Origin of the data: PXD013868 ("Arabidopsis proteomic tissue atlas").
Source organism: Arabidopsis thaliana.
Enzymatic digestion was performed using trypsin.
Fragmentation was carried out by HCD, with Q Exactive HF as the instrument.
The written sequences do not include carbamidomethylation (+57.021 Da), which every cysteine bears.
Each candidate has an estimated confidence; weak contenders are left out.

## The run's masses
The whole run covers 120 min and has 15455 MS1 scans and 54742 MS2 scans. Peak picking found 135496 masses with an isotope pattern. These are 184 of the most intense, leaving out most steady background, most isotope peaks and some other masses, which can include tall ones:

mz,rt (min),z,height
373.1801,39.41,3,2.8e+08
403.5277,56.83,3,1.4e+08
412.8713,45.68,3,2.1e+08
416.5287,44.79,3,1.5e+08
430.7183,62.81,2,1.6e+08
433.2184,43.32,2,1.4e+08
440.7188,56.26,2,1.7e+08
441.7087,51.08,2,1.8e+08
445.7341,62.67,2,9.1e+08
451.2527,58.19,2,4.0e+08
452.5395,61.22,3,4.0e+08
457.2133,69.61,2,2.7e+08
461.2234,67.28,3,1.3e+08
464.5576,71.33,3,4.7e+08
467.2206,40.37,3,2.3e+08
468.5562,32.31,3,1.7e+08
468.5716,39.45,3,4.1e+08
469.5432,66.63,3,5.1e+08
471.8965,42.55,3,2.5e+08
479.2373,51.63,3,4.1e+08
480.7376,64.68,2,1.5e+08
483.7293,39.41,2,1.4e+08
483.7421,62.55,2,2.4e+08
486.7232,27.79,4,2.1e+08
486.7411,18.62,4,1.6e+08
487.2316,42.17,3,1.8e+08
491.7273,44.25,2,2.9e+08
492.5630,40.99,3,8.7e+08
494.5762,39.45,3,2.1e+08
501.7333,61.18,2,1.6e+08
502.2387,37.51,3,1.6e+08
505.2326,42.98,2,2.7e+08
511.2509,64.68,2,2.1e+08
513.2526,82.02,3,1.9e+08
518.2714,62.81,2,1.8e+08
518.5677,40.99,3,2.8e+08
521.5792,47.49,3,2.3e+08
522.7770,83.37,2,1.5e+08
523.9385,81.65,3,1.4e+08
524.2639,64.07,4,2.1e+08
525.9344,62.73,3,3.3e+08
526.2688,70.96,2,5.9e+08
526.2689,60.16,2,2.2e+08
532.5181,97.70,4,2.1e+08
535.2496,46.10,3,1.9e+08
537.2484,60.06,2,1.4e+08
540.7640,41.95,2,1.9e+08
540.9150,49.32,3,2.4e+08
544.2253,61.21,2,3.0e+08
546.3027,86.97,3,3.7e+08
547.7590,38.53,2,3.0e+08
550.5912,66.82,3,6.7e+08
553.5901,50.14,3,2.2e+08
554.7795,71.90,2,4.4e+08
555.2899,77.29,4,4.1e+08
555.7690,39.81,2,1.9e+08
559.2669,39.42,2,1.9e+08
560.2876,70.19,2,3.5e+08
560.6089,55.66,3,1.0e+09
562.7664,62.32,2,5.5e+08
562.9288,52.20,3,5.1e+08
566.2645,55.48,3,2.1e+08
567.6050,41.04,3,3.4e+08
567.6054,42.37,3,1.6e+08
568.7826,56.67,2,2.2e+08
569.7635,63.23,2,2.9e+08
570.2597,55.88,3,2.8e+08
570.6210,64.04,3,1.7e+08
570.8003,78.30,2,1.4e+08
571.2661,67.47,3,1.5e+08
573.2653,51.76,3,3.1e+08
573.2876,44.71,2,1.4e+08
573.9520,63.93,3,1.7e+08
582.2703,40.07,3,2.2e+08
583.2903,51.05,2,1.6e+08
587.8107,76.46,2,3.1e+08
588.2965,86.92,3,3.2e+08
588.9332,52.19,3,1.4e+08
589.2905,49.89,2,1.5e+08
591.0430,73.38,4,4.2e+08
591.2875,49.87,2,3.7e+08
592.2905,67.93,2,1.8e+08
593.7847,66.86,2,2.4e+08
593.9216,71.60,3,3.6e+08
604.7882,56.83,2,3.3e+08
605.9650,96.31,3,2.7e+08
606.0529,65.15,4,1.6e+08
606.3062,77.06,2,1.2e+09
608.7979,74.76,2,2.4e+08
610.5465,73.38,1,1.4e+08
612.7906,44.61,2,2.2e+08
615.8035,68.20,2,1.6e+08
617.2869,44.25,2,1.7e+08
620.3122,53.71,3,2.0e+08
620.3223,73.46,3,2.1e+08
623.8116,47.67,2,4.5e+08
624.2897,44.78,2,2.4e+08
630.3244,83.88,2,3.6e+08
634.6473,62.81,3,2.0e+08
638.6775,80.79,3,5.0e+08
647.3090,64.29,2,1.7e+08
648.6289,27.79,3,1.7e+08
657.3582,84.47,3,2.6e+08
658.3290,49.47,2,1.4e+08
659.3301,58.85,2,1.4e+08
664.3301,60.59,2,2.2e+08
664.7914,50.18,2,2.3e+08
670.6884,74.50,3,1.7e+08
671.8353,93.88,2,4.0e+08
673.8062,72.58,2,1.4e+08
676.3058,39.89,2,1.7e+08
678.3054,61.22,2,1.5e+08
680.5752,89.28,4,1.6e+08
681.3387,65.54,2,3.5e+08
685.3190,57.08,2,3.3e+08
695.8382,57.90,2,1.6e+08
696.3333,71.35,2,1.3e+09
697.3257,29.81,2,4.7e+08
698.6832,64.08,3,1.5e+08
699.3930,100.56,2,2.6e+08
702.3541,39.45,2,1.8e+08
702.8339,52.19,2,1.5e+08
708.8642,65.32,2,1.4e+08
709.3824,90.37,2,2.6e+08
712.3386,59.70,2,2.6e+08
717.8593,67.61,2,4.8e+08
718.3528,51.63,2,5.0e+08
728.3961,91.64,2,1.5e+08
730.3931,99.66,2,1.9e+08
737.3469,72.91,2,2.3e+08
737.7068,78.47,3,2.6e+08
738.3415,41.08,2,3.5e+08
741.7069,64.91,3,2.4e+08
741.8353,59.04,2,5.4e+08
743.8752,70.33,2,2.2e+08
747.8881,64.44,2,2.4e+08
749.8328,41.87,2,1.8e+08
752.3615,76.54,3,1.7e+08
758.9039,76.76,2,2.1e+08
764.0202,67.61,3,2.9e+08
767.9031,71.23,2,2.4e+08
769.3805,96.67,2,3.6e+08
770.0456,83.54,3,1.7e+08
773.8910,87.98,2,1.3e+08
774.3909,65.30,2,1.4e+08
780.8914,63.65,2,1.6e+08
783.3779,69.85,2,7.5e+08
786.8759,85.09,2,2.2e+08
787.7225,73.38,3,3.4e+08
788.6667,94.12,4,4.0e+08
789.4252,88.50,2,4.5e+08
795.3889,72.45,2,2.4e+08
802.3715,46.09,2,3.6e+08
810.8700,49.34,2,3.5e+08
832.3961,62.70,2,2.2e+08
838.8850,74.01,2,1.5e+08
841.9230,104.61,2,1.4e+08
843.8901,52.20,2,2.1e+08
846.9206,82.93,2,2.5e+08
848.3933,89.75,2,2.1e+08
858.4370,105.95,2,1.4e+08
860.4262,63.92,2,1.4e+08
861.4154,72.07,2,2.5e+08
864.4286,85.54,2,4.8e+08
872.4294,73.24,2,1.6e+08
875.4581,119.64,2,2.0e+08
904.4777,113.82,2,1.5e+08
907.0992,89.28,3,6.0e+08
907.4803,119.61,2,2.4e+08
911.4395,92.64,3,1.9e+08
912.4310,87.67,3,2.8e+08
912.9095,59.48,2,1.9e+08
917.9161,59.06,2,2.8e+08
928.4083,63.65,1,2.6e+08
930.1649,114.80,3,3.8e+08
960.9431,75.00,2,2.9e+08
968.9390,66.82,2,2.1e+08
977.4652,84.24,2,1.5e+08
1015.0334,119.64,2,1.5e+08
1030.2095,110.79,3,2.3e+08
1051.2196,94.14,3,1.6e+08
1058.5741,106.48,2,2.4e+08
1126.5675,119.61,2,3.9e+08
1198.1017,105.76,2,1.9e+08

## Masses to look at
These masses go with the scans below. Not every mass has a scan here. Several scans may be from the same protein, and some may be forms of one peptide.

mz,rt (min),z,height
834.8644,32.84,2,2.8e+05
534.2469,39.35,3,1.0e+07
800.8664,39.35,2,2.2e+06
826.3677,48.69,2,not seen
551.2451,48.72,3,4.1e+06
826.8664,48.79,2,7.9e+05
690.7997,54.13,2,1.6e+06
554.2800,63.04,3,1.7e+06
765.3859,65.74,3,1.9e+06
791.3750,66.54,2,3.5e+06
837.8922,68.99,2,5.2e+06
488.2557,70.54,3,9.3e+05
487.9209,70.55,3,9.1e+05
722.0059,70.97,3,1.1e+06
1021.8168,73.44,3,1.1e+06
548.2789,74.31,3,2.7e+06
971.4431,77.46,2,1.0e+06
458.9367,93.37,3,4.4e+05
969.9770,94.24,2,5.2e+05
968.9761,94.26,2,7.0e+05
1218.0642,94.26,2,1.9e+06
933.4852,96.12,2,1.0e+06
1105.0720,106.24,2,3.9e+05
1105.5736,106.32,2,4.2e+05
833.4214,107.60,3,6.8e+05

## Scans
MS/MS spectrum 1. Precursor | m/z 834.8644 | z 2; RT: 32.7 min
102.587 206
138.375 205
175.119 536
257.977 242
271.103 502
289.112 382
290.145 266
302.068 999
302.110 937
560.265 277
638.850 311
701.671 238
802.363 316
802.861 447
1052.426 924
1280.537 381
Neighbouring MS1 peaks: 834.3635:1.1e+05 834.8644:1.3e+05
Sequence: SGGSVDLEDDM(+15.99)AGKDR at M+1
ID confidence: 90%
Alternatives: none
Peak identities: 175.119: y1; 271.103: b4-18; 289.112: b4; 290.145: y2; 802.363: prec-64^2+; 802.861: prec-64^2+ 13C; 1052.426: y9; 1280.537: y11

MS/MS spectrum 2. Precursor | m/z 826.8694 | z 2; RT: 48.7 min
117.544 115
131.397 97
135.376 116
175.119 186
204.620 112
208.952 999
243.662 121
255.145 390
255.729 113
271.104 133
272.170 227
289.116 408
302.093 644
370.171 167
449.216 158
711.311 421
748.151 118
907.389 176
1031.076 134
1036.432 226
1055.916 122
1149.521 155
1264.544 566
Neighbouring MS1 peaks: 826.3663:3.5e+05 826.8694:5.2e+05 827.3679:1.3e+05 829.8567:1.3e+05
Sequence: SGGSVDLEDDMAGKDR at M+1
ID confidence: 90%
Alternatives: none
Peak identities: 175.119: y1; 271.104: b4-18; 289.116: b4; 370.171: b5-18; 907.389: y8; 1036.432: y9; 1149.521: y10; 1264.544: y11

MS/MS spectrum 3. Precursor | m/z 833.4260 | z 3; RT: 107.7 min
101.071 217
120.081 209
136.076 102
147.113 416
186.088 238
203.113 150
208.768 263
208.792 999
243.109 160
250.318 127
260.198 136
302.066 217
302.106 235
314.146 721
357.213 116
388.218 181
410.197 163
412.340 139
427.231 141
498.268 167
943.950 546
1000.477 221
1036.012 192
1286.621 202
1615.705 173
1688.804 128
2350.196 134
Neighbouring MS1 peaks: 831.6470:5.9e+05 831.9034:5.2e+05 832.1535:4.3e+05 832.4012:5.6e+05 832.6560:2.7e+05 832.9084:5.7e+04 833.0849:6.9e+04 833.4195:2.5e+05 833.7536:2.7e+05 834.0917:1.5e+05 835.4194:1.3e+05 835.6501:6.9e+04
Sequence: ANQLAITAVDDVSSFEEKDGFLK at M+1
ID confidence: 90%
Alternatives: none
Peak identities: 101.071: Q immonium; 120.081: F immonium; 147.113: y1; 186.088: b2; 243.109: NQ internal; 260.198: y2; 314.146: b3; 357.213: AITA internal; 410.197: b4-17; 427.231: b4; 498.268: b5; 943.950: y17^2+; 1036.012: y19^2+; 1286.621: y11

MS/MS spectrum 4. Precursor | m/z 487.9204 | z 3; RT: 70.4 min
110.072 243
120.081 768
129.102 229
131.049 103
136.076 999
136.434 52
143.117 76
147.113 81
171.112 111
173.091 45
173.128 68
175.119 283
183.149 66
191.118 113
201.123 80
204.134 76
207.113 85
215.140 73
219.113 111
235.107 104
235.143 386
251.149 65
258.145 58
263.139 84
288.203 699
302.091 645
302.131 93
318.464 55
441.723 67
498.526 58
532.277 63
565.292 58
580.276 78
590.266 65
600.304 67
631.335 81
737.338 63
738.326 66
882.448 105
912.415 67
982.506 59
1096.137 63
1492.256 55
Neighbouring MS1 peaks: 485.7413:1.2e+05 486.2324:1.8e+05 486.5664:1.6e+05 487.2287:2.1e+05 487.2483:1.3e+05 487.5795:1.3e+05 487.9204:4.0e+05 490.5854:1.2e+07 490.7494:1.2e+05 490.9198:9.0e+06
Sequence: VYAFVNHVEDLR
ID confidence: 99%
Alternatives: none
Peak identities: 110.072: H immonium; 120.081: F immonium; 136.076: Y immonium; 175.119: y1; 191.118: AF-28 internal; 207.113: YA-28 internal; 219.113: AF internal; 235.107: YA internal; 235.143: a2; 263.139: b2; 288.203: y2; 441.723: y7^2+; 532.277: y4; 600.304: y10^2+; 631.335: y5; 882.448: y7

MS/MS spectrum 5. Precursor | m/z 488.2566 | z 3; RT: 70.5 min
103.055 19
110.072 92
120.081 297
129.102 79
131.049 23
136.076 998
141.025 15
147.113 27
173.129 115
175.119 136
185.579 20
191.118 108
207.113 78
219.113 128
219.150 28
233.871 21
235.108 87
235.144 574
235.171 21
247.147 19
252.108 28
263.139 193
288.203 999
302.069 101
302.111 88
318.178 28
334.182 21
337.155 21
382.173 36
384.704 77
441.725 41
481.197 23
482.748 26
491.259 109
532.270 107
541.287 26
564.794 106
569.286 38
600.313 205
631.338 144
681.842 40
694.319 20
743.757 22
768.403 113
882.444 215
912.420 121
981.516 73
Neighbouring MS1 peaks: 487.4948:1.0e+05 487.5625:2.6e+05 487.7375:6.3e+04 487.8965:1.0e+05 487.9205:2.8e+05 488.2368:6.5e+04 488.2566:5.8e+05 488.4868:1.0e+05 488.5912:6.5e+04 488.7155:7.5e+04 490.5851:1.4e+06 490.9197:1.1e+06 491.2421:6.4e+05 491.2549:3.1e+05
Sequence: VYAFVNHVEDLR at M+1
ID confidence: 99%
Alternatives: none
Peak identities: 110.072: H immonium; 120.081: F immonium; 136.076: Y immonium; 175.119: y1; 191.118: AF-28 internal; 207.113: YA-28 internal; 219.113: AF internal; 219.150: FV-28 internal; 235.108: YA internal; 235.144: a2; 247.147: FV internal; 252.108: NH internal; 263.139: b2; 288.203: y2; 382.173: YAF internal; 384.704: y6^2+; 441.725: y7^2+; 482.748: y8-17^2+; 491.259: y8^2+; 532.270: y4; 564.794: y9^2+; 600.313: y10^2+; 631.338: y5; 681.842: y11^2+; 768.403: y6; 882.444: y7; 981.516: y8

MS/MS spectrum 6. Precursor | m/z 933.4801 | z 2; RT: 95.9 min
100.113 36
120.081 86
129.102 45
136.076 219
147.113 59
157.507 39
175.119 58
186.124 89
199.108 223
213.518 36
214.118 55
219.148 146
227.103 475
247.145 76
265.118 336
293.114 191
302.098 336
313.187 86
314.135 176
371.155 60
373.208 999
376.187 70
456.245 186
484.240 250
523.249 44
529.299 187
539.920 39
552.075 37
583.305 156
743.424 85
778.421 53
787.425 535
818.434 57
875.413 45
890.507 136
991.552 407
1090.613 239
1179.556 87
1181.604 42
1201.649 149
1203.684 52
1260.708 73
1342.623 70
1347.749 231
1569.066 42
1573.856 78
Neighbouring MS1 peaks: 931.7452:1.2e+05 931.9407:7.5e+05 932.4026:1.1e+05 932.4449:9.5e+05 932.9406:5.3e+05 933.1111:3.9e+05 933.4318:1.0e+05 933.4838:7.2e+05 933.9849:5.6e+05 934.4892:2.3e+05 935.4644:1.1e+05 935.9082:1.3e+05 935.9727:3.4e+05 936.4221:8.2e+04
Sequence: YEPESGLVTFTLGVPEK
ID confidence: 99%
Alternatives: none
Peak identities: 120.081: F immonium; 129.102: y1-18; 136.076: Y immonium; 147.113: y1; 199.108: EP-28 internal; 227.103: EP internal; 265.118: a2; 293.114: b2; 314.135: PES internal; 371.155: PESG internal; 373.208: y3; 484.240: PESGL internal; 529.299: y5; 583.305: PESGLV internal; 743.424: y7; 778.421: y15-18^2+; 787.425: y15^2+; 875.413: b8; 890.507: y8; 991.552: y9; 1090.613: y10; 1260.708: y12; 1347.749: y13; 1573.856: y15

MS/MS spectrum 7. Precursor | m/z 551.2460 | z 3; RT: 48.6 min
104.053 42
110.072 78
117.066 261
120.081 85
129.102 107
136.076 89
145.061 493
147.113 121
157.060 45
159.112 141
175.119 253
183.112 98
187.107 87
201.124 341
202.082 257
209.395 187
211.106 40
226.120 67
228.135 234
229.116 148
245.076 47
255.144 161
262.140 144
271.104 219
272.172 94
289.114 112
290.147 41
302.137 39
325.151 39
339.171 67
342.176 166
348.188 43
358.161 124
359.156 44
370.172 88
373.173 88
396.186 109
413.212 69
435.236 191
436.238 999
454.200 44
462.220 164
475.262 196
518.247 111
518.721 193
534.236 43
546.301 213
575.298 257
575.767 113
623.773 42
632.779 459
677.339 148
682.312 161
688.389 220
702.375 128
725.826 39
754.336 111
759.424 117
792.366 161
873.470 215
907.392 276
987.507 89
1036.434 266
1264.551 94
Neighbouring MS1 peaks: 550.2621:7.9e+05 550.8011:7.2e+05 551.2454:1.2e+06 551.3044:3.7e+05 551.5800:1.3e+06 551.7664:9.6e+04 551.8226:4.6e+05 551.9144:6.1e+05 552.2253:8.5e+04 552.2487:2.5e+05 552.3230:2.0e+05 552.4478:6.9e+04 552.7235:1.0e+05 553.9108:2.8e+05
Sequence: SGGSVDLEDDMAGKDR
ID confidence: 99%
Alternatives: none
Peak identities: 104.053: M immonium; 117.066: a2; 145.061: b2; 159.112: SV-28 internal; 175.119: y1; 187.107: SV internal; 201.124: DL-28 internal; 202.082: b3; 229.116: DL internal; 245.076: ED internal; 271.104: b4-18; 289.114: b4; 290.147: y2; 302.137: SVD internal; 339.171: y6^2+; 358.161: DLE internal; 359.156: GSVD internal; 370.172: b5-18; 454.200: y8^2+; 475.262: y4; 518.721: y9^2+; 546.301: y5; 623.773: y11-18^2+; 632.779: y11^2+; 677.339: y6; 682.312: y12^2+; 725.826: y13^2+; 754.336: y14^2+; 792.366: y7; 907.392: y8; 1036.434: y9; 1264.551: y11
Looks chimeric with: LNNAILAEDK/2 at m/z 550.80, with 147.113: y1; 228.135: b2; 262.140: y2; 342.176: b3; 413.212: b4; 462.220: y4; 688.389: y6; 759.424: y7; 873.470: y8; 987.507: y9

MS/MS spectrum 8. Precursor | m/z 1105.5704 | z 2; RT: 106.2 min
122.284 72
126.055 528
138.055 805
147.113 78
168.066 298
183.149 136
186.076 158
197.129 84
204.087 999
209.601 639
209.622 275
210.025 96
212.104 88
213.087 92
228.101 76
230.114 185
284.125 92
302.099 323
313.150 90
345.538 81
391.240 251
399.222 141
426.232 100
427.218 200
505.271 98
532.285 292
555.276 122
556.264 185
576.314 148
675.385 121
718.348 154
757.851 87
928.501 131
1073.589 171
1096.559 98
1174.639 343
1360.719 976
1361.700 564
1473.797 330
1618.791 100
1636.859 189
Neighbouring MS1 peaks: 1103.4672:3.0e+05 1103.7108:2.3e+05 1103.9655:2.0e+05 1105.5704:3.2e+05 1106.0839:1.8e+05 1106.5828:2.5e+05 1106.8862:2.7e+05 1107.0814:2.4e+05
Sequence: QTTIEYIGETGELVVANPFK at M+1
ID confidence: 99%
Alternatives: none
Peak identities: 147.113: y1; 212.104: b2-18; 213.087: b2-17; 230.114: b2; 313.150: b3-18; 391.240: y3; 399.222: GELV internal; 426.232: b4-18; 427.218: b4-17; 505.271: y4; 555.276: b5-18; 556.264: b5-17; 576.314: y5; 675.385: y6; 718.348: b6-18; 1073.589: y10; 1096.559: prec-17^2+; 1174.639: y11; 1360.719: y13; 1473.797: y14; 1636.859: y15

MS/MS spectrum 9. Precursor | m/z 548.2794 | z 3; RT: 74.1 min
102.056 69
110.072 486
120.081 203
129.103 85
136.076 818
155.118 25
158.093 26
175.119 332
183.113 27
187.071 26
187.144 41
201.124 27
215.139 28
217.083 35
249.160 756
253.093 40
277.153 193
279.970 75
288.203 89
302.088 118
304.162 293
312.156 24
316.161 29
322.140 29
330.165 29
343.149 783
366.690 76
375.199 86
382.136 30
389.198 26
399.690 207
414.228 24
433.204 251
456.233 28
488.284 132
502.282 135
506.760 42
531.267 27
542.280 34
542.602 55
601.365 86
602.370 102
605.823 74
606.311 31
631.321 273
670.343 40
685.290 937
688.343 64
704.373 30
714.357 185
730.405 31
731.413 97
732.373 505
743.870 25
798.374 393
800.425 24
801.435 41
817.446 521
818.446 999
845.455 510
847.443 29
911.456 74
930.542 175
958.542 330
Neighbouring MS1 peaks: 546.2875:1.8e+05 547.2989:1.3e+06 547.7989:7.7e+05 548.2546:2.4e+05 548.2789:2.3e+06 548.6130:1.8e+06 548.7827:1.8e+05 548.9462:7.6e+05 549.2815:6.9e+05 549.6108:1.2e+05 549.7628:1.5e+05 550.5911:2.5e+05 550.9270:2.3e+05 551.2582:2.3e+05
Sequence: RMTLETLLHDEER
ID confidence: 99%
Alternatives: none
Peak identities: 102.056: E immonium; 110.072: H immonium; 158.093: y1-17; 175.119: y1; 187.144: TL-28 internal; 215.139: TL internal; 253.093: HD internal; 304.162: y2; 316.161: b5^2+; 343.149: y5^2+; 366.690: b6^2+; 382.136: HDE internal; 389.198: b3; 399.690: y6^2+; 414.228: b7-18^2+; 433.204: y3; 456.233: y7^2+; 502.282: b4; 506.760: y8^2+; 542.280: prec-18^3+; 542.602: prec-17^3+; 605.823: b10^2+; 631.321: b5; 670.343: b11^2+; 685.290: y5; 704.373: a6; 714.357: b6-18; 732.373: b6; 743.870: y12^2+; 798.374: y6; 845.455: b7; 911.456: y7; 930.542: a8; 958.542: b8

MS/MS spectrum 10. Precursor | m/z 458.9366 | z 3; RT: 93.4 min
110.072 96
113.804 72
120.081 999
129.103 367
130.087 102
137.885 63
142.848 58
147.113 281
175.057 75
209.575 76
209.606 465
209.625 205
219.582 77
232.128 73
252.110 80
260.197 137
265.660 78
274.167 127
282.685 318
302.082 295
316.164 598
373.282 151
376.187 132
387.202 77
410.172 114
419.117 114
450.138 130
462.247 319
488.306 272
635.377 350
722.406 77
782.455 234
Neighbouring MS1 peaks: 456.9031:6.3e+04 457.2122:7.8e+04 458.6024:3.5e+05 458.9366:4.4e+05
Sequence: KVHNLFFDLLK at M+1
ID confidence: 99%
Alternatives: none
Peak identities: 110.072: H immonium; 120.081: F immonium; 129.103: y1-18; 130.087: y1-17; 147.113: y1; 252.110: HN internal; 260.197: y2; 373.282: y3; 376.187: FDL internal; 410.172: FFD internal; 462.247: b4-17; 488.306: y4; 635.377: y5; 722.406: b6-17; 782.455: y6

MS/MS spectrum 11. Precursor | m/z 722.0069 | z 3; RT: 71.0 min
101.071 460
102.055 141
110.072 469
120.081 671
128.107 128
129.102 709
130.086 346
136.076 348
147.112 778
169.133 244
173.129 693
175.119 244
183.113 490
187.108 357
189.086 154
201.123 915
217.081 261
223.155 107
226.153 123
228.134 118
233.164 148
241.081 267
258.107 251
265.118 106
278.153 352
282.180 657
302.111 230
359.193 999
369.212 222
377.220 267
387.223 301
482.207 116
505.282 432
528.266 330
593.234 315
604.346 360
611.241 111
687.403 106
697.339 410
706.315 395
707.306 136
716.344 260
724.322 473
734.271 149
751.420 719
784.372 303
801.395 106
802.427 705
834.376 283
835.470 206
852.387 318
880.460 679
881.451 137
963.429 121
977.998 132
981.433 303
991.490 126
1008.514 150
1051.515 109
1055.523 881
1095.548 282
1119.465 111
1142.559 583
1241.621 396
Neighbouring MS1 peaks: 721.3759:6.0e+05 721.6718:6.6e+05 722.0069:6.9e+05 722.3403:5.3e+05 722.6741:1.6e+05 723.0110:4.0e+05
Sequence: EESHQLQESSQEFVQVMK at M+1
ID confidence: 99%
Alternatives: none
Peak identities: 101.071: Q immonium; 102.055: a1; 110.072: H immonium; 120.081: F immonium; 129.102: y1-18; 130.086: y1-17; 147.112: y1; 241.081: b2-18; 278.153: y2; 377.220: y3; 482.207: b8-18^2+; 505.282: y4; 593.234: b5-18; 604.346: y5; 611.241: b5; 706.315: b6-18; 707.306: b6-17; 724.322: b6; 751.420: y6; 834.376: b7-18; 852.387: b7; 880.460: y7; 963.429: b8-18; 981.433: b8; 991.490: y8-17; 1008.514: y8; 1095.548: y9

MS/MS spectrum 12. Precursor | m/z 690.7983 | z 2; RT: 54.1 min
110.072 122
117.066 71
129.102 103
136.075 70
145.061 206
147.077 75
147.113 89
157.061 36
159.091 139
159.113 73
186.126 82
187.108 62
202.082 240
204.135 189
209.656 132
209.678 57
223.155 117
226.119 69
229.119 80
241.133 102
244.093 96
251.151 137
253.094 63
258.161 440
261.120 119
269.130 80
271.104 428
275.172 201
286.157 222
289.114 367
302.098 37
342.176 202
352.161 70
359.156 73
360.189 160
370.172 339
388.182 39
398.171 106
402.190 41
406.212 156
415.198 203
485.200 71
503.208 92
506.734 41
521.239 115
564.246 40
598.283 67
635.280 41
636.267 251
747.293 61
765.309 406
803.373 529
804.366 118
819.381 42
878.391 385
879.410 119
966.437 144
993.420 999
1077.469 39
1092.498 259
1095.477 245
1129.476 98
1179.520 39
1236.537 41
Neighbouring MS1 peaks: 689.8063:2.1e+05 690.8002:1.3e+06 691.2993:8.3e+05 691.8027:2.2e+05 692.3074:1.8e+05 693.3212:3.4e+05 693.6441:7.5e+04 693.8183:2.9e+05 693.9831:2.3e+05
Against scan 7, the neutral mass is about 271.13 Da lighter. Recurring here: scan 7's b2, b3 and b4. Moved by the same mass: scan 7's y4 to 204.135 (y2 here), y5 to 275.172 (y3 here), y6 to 406.212 (y4 here), y7 to 521.239 (y5 here), y8 to 636.267 (y6 here).
Sequence: SGGSVDLEDDMAGK
ID confidence: 99%
Alternatives: none
Peak identities: 117.066: a2; 129.102: y1-18; 145.061: b2; 147.113: y1; 187.108: y2-17; 202.082: b3; 204.135: y2; 229.119: DL internal; 261.120: a4; 271.104: b4-18; 275.172: y3; 289.114: b4; 359.156: GSVD internal; 360.189: a5; 370.172: b5-18; 388.182: b5; 406.212: y4; 485.200: b6-18; 503.208: b6; 521.239: y5; 598.283: b7-18; 636.267: y6; 747.293: y7-18; 765.309: y7; 878.391: y8; 993.420: y9; 1179.520: y11; 1236.537: y12

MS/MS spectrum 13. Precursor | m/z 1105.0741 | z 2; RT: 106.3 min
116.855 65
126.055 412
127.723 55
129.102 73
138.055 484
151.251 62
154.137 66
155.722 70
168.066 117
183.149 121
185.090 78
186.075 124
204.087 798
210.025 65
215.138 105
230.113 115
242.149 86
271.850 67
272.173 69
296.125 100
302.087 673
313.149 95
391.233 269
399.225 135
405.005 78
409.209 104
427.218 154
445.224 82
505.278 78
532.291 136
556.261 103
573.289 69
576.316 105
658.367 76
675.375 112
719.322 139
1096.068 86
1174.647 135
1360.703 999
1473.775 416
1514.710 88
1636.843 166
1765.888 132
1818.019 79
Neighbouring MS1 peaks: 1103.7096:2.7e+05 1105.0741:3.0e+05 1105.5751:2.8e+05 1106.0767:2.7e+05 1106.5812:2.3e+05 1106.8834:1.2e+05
Sequence: QTTIEYIGETGELVVANPFK
ID confidence: 99%
Alternatives: none
Peak identities: 129.102: y1-18; 215.138: TI internal; 230.113: b2; 313.149: b3-18; 391.233: y3; 399.225: GELV internal; 427.218: b4-17; 445.224: TTIE internal; 505.278: y4; 556.261: b5-17; 573.289: b5; 576.316: y5; 658.367: y6-17; 675.375: y6; 719.322: b6-17; 1096.068: prec-18^2+; 1174.647: y11; 1360.703: y13; 1473.775: y14; 1636.843: y15; 1765.888: y16

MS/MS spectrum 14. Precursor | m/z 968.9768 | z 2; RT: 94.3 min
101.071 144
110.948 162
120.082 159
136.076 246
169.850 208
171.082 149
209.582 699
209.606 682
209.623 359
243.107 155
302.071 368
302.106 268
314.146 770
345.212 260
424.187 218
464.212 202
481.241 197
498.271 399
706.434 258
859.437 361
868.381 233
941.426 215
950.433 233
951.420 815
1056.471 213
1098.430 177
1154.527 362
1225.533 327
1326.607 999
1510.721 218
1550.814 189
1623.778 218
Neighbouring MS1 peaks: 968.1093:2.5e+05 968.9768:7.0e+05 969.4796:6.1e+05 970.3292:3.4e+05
Sequence: ANQLAITAVDDVSSFEEK
ID confidence: 90%
Alternatives: none
Peak identities: 101.071: Q immonium; 120.082: F immonium; 314.146: b3; 481.241: b5-17; 498.271: b5; 1154.527: y10; 1326.607: y12; 1510.721: y14

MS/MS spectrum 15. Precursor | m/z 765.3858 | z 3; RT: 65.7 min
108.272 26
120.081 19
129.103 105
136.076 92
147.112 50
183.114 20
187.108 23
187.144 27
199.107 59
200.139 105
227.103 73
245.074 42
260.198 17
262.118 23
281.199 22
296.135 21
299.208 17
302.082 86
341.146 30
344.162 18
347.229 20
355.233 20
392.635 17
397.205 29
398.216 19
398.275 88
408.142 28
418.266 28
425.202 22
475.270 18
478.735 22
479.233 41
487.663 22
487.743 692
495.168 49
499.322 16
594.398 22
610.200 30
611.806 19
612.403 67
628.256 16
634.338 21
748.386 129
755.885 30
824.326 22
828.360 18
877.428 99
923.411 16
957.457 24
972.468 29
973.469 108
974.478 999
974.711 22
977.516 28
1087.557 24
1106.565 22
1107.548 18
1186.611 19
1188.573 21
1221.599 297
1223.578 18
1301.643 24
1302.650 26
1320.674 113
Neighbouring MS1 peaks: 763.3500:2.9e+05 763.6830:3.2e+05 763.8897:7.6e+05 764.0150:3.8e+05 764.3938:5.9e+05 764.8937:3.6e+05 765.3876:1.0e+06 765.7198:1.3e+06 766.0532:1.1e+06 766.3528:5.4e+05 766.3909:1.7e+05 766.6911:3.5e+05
Sequence: AKVVTIDSYEDVPENSEASLK
ID confidence: 99%
Alternatives: none
Peak identities: 129.103: y1-18; 136.076: Y immonium; 147.112: y1; 183.114: b2-17; 199.107: PE-28 internal; 200.139: b2; 227.103: PE internal; 260.198: y2; 281.199: b3-18; 299.208: b3; 341.146: PEN internal; 347.229: y3; 398.275: b4; 408.142: YED internal; 418.266: y4; 478.735: y9-18^2+; 479.233: y9-17^2+; 487.743: y9^2+; 499.322: b5; 594.398: b6-18; 612.403: b6; 628.256: PENSEA internal; 634.338: y6; 748.386: y7; 877.428: y8; 957.457: y9-17; 974.478: y9; 977.516: b9; 1106.565: b10; 1188.573: y11; 1221.599: b11; 1302.650: b12-18; 1320.674: b12

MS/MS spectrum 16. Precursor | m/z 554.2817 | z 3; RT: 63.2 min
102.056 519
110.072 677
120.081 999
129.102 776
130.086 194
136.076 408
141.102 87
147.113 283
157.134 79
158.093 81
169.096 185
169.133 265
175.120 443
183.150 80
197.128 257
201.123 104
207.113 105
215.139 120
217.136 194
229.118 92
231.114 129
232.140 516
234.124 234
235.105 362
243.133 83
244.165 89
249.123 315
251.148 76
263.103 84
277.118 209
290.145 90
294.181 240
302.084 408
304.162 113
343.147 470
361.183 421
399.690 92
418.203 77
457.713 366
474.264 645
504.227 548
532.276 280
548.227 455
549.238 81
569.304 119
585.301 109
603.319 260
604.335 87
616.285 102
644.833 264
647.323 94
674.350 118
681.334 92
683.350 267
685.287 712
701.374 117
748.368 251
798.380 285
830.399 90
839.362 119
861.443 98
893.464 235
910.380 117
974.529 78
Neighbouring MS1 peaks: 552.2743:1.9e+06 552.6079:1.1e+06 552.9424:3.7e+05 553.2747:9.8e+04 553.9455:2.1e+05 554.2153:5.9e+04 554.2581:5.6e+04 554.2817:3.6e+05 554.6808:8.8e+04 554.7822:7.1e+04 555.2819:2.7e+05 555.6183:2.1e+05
Sequence: RM(+15.99)TLETLLHDEER at M+2
ID confidence: 99%
Alternatives: none
Peak identities: 102.056: E immonium; 110.072: H immonium; 158.093: y1-17; 175.120: y1; 304.162: y2; 343.147: y5^2+; 399.690: y6^2+; 532.276: prec-64^3+; 548.227: y4; 647.323: b5; 685.287: y5; 748.368: b6; 798.380: y6; 861.443: b7; 893.464: y7-18; 974.529: b8

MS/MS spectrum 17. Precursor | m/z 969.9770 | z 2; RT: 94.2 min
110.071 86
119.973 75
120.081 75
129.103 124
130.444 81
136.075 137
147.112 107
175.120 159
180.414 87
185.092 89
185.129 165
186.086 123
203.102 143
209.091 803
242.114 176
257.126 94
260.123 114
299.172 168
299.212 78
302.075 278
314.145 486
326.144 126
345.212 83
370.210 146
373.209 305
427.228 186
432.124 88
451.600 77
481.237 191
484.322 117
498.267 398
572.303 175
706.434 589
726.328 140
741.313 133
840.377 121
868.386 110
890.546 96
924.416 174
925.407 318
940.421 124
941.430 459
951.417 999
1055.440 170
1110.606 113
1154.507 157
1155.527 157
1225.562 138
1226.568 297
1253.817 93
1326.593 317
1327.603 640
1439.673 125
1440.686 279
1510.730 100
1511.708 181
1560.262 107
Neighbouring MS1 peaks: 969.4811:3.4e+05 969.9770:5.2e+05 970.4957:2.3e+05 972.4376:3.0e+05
Sequence: ANQLAITAVDDVSSFEEK at M+2
ID confidence: 99%
Alternatives: none
Peak identities: 120.081: F immonium; 129.103: y1-18; 147.112: y1; 186.086: b2; 314.145: b3; 427.228: b4; 481.237: b5-17; 498.267: b5; 726.328: y6; 940.421: y8; 941.430: y8 13C; 1055.440: y9; 1154.507: y10; 1225.562: y11; 1226.568: y11 13C; 1326.593: y12; 1327.603: y12 13C; 1439.673: y13; 1440.686: y13 13C; 1510.730: y14

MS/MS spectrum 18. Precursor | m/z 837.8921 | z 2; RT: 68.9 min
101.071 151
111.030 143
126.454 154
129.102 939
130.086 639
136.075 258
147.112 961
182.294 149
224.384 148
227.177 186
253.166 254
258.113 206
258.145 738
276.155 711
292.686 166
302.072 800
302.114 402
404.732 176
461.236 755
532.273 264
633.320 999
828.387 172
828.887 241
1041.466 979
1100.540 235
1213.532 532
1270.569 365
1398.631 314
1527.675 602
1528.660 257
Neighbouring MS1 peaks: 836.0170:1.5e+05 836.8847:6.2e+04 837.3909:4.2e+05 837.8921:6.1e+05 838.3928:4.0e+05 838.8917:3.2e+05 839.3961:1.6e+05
Sequence: none found

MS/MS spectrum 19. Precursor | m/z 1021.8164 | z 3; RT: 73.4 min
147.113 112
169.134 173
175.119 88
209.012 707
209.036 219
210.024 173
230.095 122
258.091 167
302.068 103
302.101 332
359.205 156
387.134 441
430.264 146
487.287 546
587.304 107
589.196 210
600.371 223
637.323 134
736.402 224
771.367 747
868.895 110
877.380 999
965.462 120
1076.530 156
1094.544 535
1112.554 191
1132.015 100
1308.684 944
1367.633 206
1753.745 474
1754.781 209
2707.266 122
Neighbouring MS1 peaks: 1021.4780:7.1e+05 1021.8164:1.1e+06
Sequence: IESGHIVTSSTPVPCESDSSFEDLGPVSK at M+2
ID confidence: 90%
Alternatives: none
Peak identities: 147.113: y1; 230.095: PC-28 internal; 258.091: PC internal; 387.134: PCE internal; 430.264: y4; 487.287: y5; 589.196: PCESD internal; 600.371: y6; 637.323: b6; 736.402: b7; 877.380: y16^2+; 1094.544: b11-18; 1112.554: b11; 1308.684: b13; 1367.633: y13; 1753.745: y16

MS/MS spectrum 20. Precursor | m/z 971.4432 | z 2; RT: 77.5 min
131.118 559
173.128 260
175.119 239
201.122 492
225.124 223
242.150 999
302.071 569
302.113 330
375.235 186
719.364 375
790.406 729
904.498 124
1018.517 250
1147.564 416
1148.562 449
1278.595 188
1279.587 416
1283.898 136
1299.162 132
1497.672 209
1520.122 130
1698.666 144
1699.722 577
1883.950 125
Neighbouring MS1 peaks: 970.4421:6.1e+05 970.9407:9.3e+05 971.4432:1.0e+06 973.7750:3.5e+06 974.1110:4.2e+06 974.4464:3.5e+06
Sequence: LQSDSMMEDIAQTDTVR at M+2
ID confidence: 99%
Alternatives: none
Peak identities: 173.128: TV-28 internal; 175.119: y1; 201.122: TV internal; 225.124: b2-17; 242.150: b2; 375.235: y3; 719.364: y6; 790.406: y7; 1018.517: y9; 1147.564: y10; 1148.562: y10 13C; 1278.595: y11; 1279.587: y11 13C

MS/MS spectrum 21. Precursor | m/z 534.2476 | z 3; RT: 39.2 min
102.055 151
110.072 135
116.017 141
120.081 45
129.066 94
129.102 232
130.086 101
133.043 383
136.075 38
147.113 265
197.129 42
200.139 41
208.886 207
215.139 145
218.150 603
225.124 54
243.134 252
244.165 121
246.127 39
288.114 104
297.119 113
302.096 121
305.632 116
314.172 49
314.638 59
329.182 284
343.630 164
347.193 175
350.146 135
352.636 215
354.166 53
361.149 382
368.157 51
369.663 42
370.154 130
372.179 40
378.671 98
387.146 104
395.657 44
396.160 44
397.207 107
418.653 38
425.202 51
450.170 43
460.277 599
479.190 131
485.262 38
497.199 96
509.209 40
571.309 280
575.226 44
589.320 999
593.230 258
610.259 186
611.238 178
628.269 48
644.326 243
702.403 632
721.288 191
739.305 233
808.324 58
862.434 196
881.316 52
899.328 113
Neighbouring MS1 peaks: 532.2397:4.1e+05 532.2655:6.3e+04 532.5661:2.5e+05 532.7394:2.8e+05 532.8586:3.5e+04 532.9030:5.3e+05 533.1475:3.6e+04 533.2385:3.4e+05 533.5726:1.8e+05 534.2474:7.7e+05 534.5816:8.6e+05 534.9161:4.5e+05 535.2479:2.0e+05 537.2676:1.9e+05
Sequence: ETHENQCLELEAK
ID confidence: 99%
Alternatives: none
Peak identities: 102.055: a1; 110.072: H immonium; 129.102: y1-18; 130.086: y1-17; 133.043: C(cam) immonium; 147.113: y1; 200.139: y2-18; 215.139: LE-28 internal; 218.150: y2; 225.124: LE-18 internal; 243.134: LE internal; 297.119: b5-18^2+; 314.172: LEA internal; 329.182: y3-18; 347.193: y3; 350.146: b3-18; 354.166: ELE-18 internal; 361.149: b6-18^2+; 368.157: b3; 370.154: b6^2+; 372.179: ELE internal; 450.170: b7^2+; 460.277: y4; 479.190: b4-18; 485.262: LELE internal; 497.199: b4; 509.209: HENQ internal; 571.309: y5-18; 589.320: y5; 593.230: b5-18; 611.238: b5; 702.403: y6; 721.288: b6-18; 739.305: b6; 862.434: y7; 881.316: b7-18; 899.328: b7

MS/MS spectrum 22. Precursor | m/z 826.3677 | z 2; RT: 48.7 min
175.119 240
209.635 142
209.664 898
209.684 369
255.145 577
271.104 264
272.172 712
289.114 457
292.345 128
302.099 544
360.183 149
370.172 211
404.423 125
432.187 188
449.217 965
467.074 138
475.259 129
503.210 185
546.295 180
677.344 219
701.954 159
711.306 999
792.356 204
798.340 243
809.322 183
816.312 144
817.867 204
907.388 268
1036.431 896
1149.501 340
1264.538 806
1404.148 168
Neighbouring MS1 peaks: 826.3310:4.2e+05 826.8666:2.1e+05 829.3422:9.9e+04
Same neutral mass as scan 7, in a different charge state and at about the same time. The peaks in common include that scan's y1, y4, y5, y6, y7, y8, y9 and y11.
Sequence: SGGSVDLEDDMAGKDR
ID confidence: 99%
Alternatives: none
Peak identities: 175.119: y1; 271.104: b4-18; 289.114: b4; 370.172: b5-18; 475.259: y4; 503.210: b6; 546.295: y5; 677.344: y6; 792.356: y7; 817.867: prec-17^2+; 907.388: y8; 1036.431: y9; 1149.501: y10; 1264.538: y11

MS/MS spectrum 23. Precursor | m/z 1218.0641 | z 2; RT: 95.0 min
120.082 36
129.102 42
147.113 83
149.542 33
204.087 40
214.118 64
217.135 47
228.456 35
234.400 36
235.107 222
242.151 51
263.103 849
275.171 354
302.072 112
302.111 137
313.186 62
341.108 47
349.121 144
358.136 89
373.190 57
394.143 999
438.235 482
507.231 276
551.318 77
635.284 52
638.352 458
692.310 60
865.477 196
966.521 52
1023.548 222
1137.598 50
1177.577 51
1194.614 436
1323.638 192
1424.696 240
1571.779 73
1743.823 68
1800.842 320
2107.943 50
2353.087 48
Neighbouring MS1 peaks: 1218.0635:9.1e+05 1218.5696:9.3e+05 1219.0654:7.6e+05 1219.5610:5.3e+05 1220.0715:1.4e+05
Sequence: DFMIQGGDFTEGNGTGGISIYGAK
ID confidence: 99%
Alternatives: none
Peak identities: 120.082: F immonium; 129.102: y1-18; 147.113: y1; 235.107: a2; 242.151: IQ internal; 263.103: b2; 275.171: y3; 358.136: QGGD internal; 373.190: MIQ internal; 394.143: b3; 438.235: y4; 507.231: b4; 551.318: y5; 635.284: b5; 638.352: y6; 692.310: b6; 865.477: y9; 966.521: y10; 1023.548: y11; 1137.598: y12; 1177.577: y13-17; 1194.614: y13; 1323.638: y14; 1424.696: y15; 1571.779: y16; 1743.823: y18; 1800.842: y19

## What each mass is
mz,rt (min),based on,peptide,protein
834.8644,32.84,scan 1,SGGSVDLEDDM(+15.99)AGKDR at M+1,BRM
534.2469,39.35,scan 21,ETHENQCLELEAK,KIN14J
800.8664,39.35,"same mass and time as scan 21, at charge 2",ETHENQCLELEAK,KIN14J
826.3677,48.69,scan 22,SGGSVDLEDDMAGKDR,BRM
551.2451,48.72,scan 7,SGGSVDLEDDMAGKDR,BRM
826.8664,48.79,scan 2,SGGSVDLEDDMAGKDR at M+1,BRM
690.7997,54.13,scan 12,SGGSVDLEDDMAGK,BRM
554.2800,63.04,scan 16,RM(+15.99)TLETLLHDEER at M+2,BRM
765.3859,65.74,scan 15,AKVVTIDSYEDVPENSEASLK,RD21B
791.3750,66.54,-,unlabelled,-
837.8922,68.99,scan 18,unlabelled,-
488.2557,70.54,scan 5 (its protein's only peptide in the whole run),VYAFVNHVEDLR at M+1,At3g57590 (rests on one peptide)
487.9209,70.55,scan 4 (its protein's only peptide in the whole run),VYAFVNHVEDLR,At3g57590 (rests on one peptide)
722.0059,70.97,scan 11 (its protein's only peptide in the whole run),EESHQLQESSQEFVQVMK at M+1,HTH OST-type domain-containing protein (A0A654GE73) (rests on one peptide)
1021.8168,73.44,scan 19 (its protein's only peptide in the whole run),IESGHIVTSSTPVPCESDSSFEDLGPVSK at M+2,HTH OST-type domain-containing protein (A0A654GE73) (rests on one peptide)
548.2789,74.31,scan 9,RMTLETLLHDEER,BRM
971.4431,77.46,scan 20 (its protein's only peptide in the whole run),LQSDSMMEDIAQTDTVR at M+2,BTS (rests on one peptide)
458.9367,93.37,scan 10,KVHNLFFDLLK at M+1,BRM
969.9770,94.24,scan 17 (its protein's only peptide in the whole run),ANQLAITAVDDVSSFEEK at M+2,HTH OST-type domain-containing protein (A0A654GE73) (rests on one peptide)
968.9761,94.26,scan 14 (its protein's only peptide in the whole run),ANQLAITAVDDVSSFEEK,HTH OST-type domain-containing protein (A0A654GE73) (rests on one peptide)
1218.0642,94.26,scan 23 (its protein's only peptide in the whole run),DFMIQGGDFTEGNGTGGISIYGAK,CYP20-3 (rests on one peptide)
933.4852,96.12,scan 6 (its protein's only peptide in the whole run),YEPESGLVTFTLGVPEK,RFS1 (rests on one peptide)
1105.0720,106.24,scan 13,QTTIEYIGETGELVVANPFK,KIN14J
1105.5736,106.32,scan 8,QTTIEYIGETGELVVANPFK at M+1,KIN14J
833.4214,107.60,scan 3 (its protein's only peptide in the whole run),ANQLAITAVDDVSSFEEKDGFLK at M+1,HTH OST-type domain-containing protein (A0A654GE73) (rests on one peptide)

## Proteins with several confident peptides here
- Scans 1, 2, 7, 9, 10, 12, 16 and 22: 4 peptides of ATP-dependent helicase BRM (BRM, Q6EVK6). These scans cover residues 1450-1465, 1505-1517 and 1993-2003 of its 2193 residues.
- Scans 3, 11, 14, 17 and 19: 4 peptides of HTH OST-type domain-containing protein (AN1_LOCUS26788, A0A654GE73). These scans cover residues 381-398, 411-433 and 728-756 of its 841 residues.
- Scans 8, 13 and 21: 2 peptides of Kinesin-like protein KIN-14J (KIN14J, B3H6Z8). These scans cover residues 340-352 and 490-509 of its 1071 residues.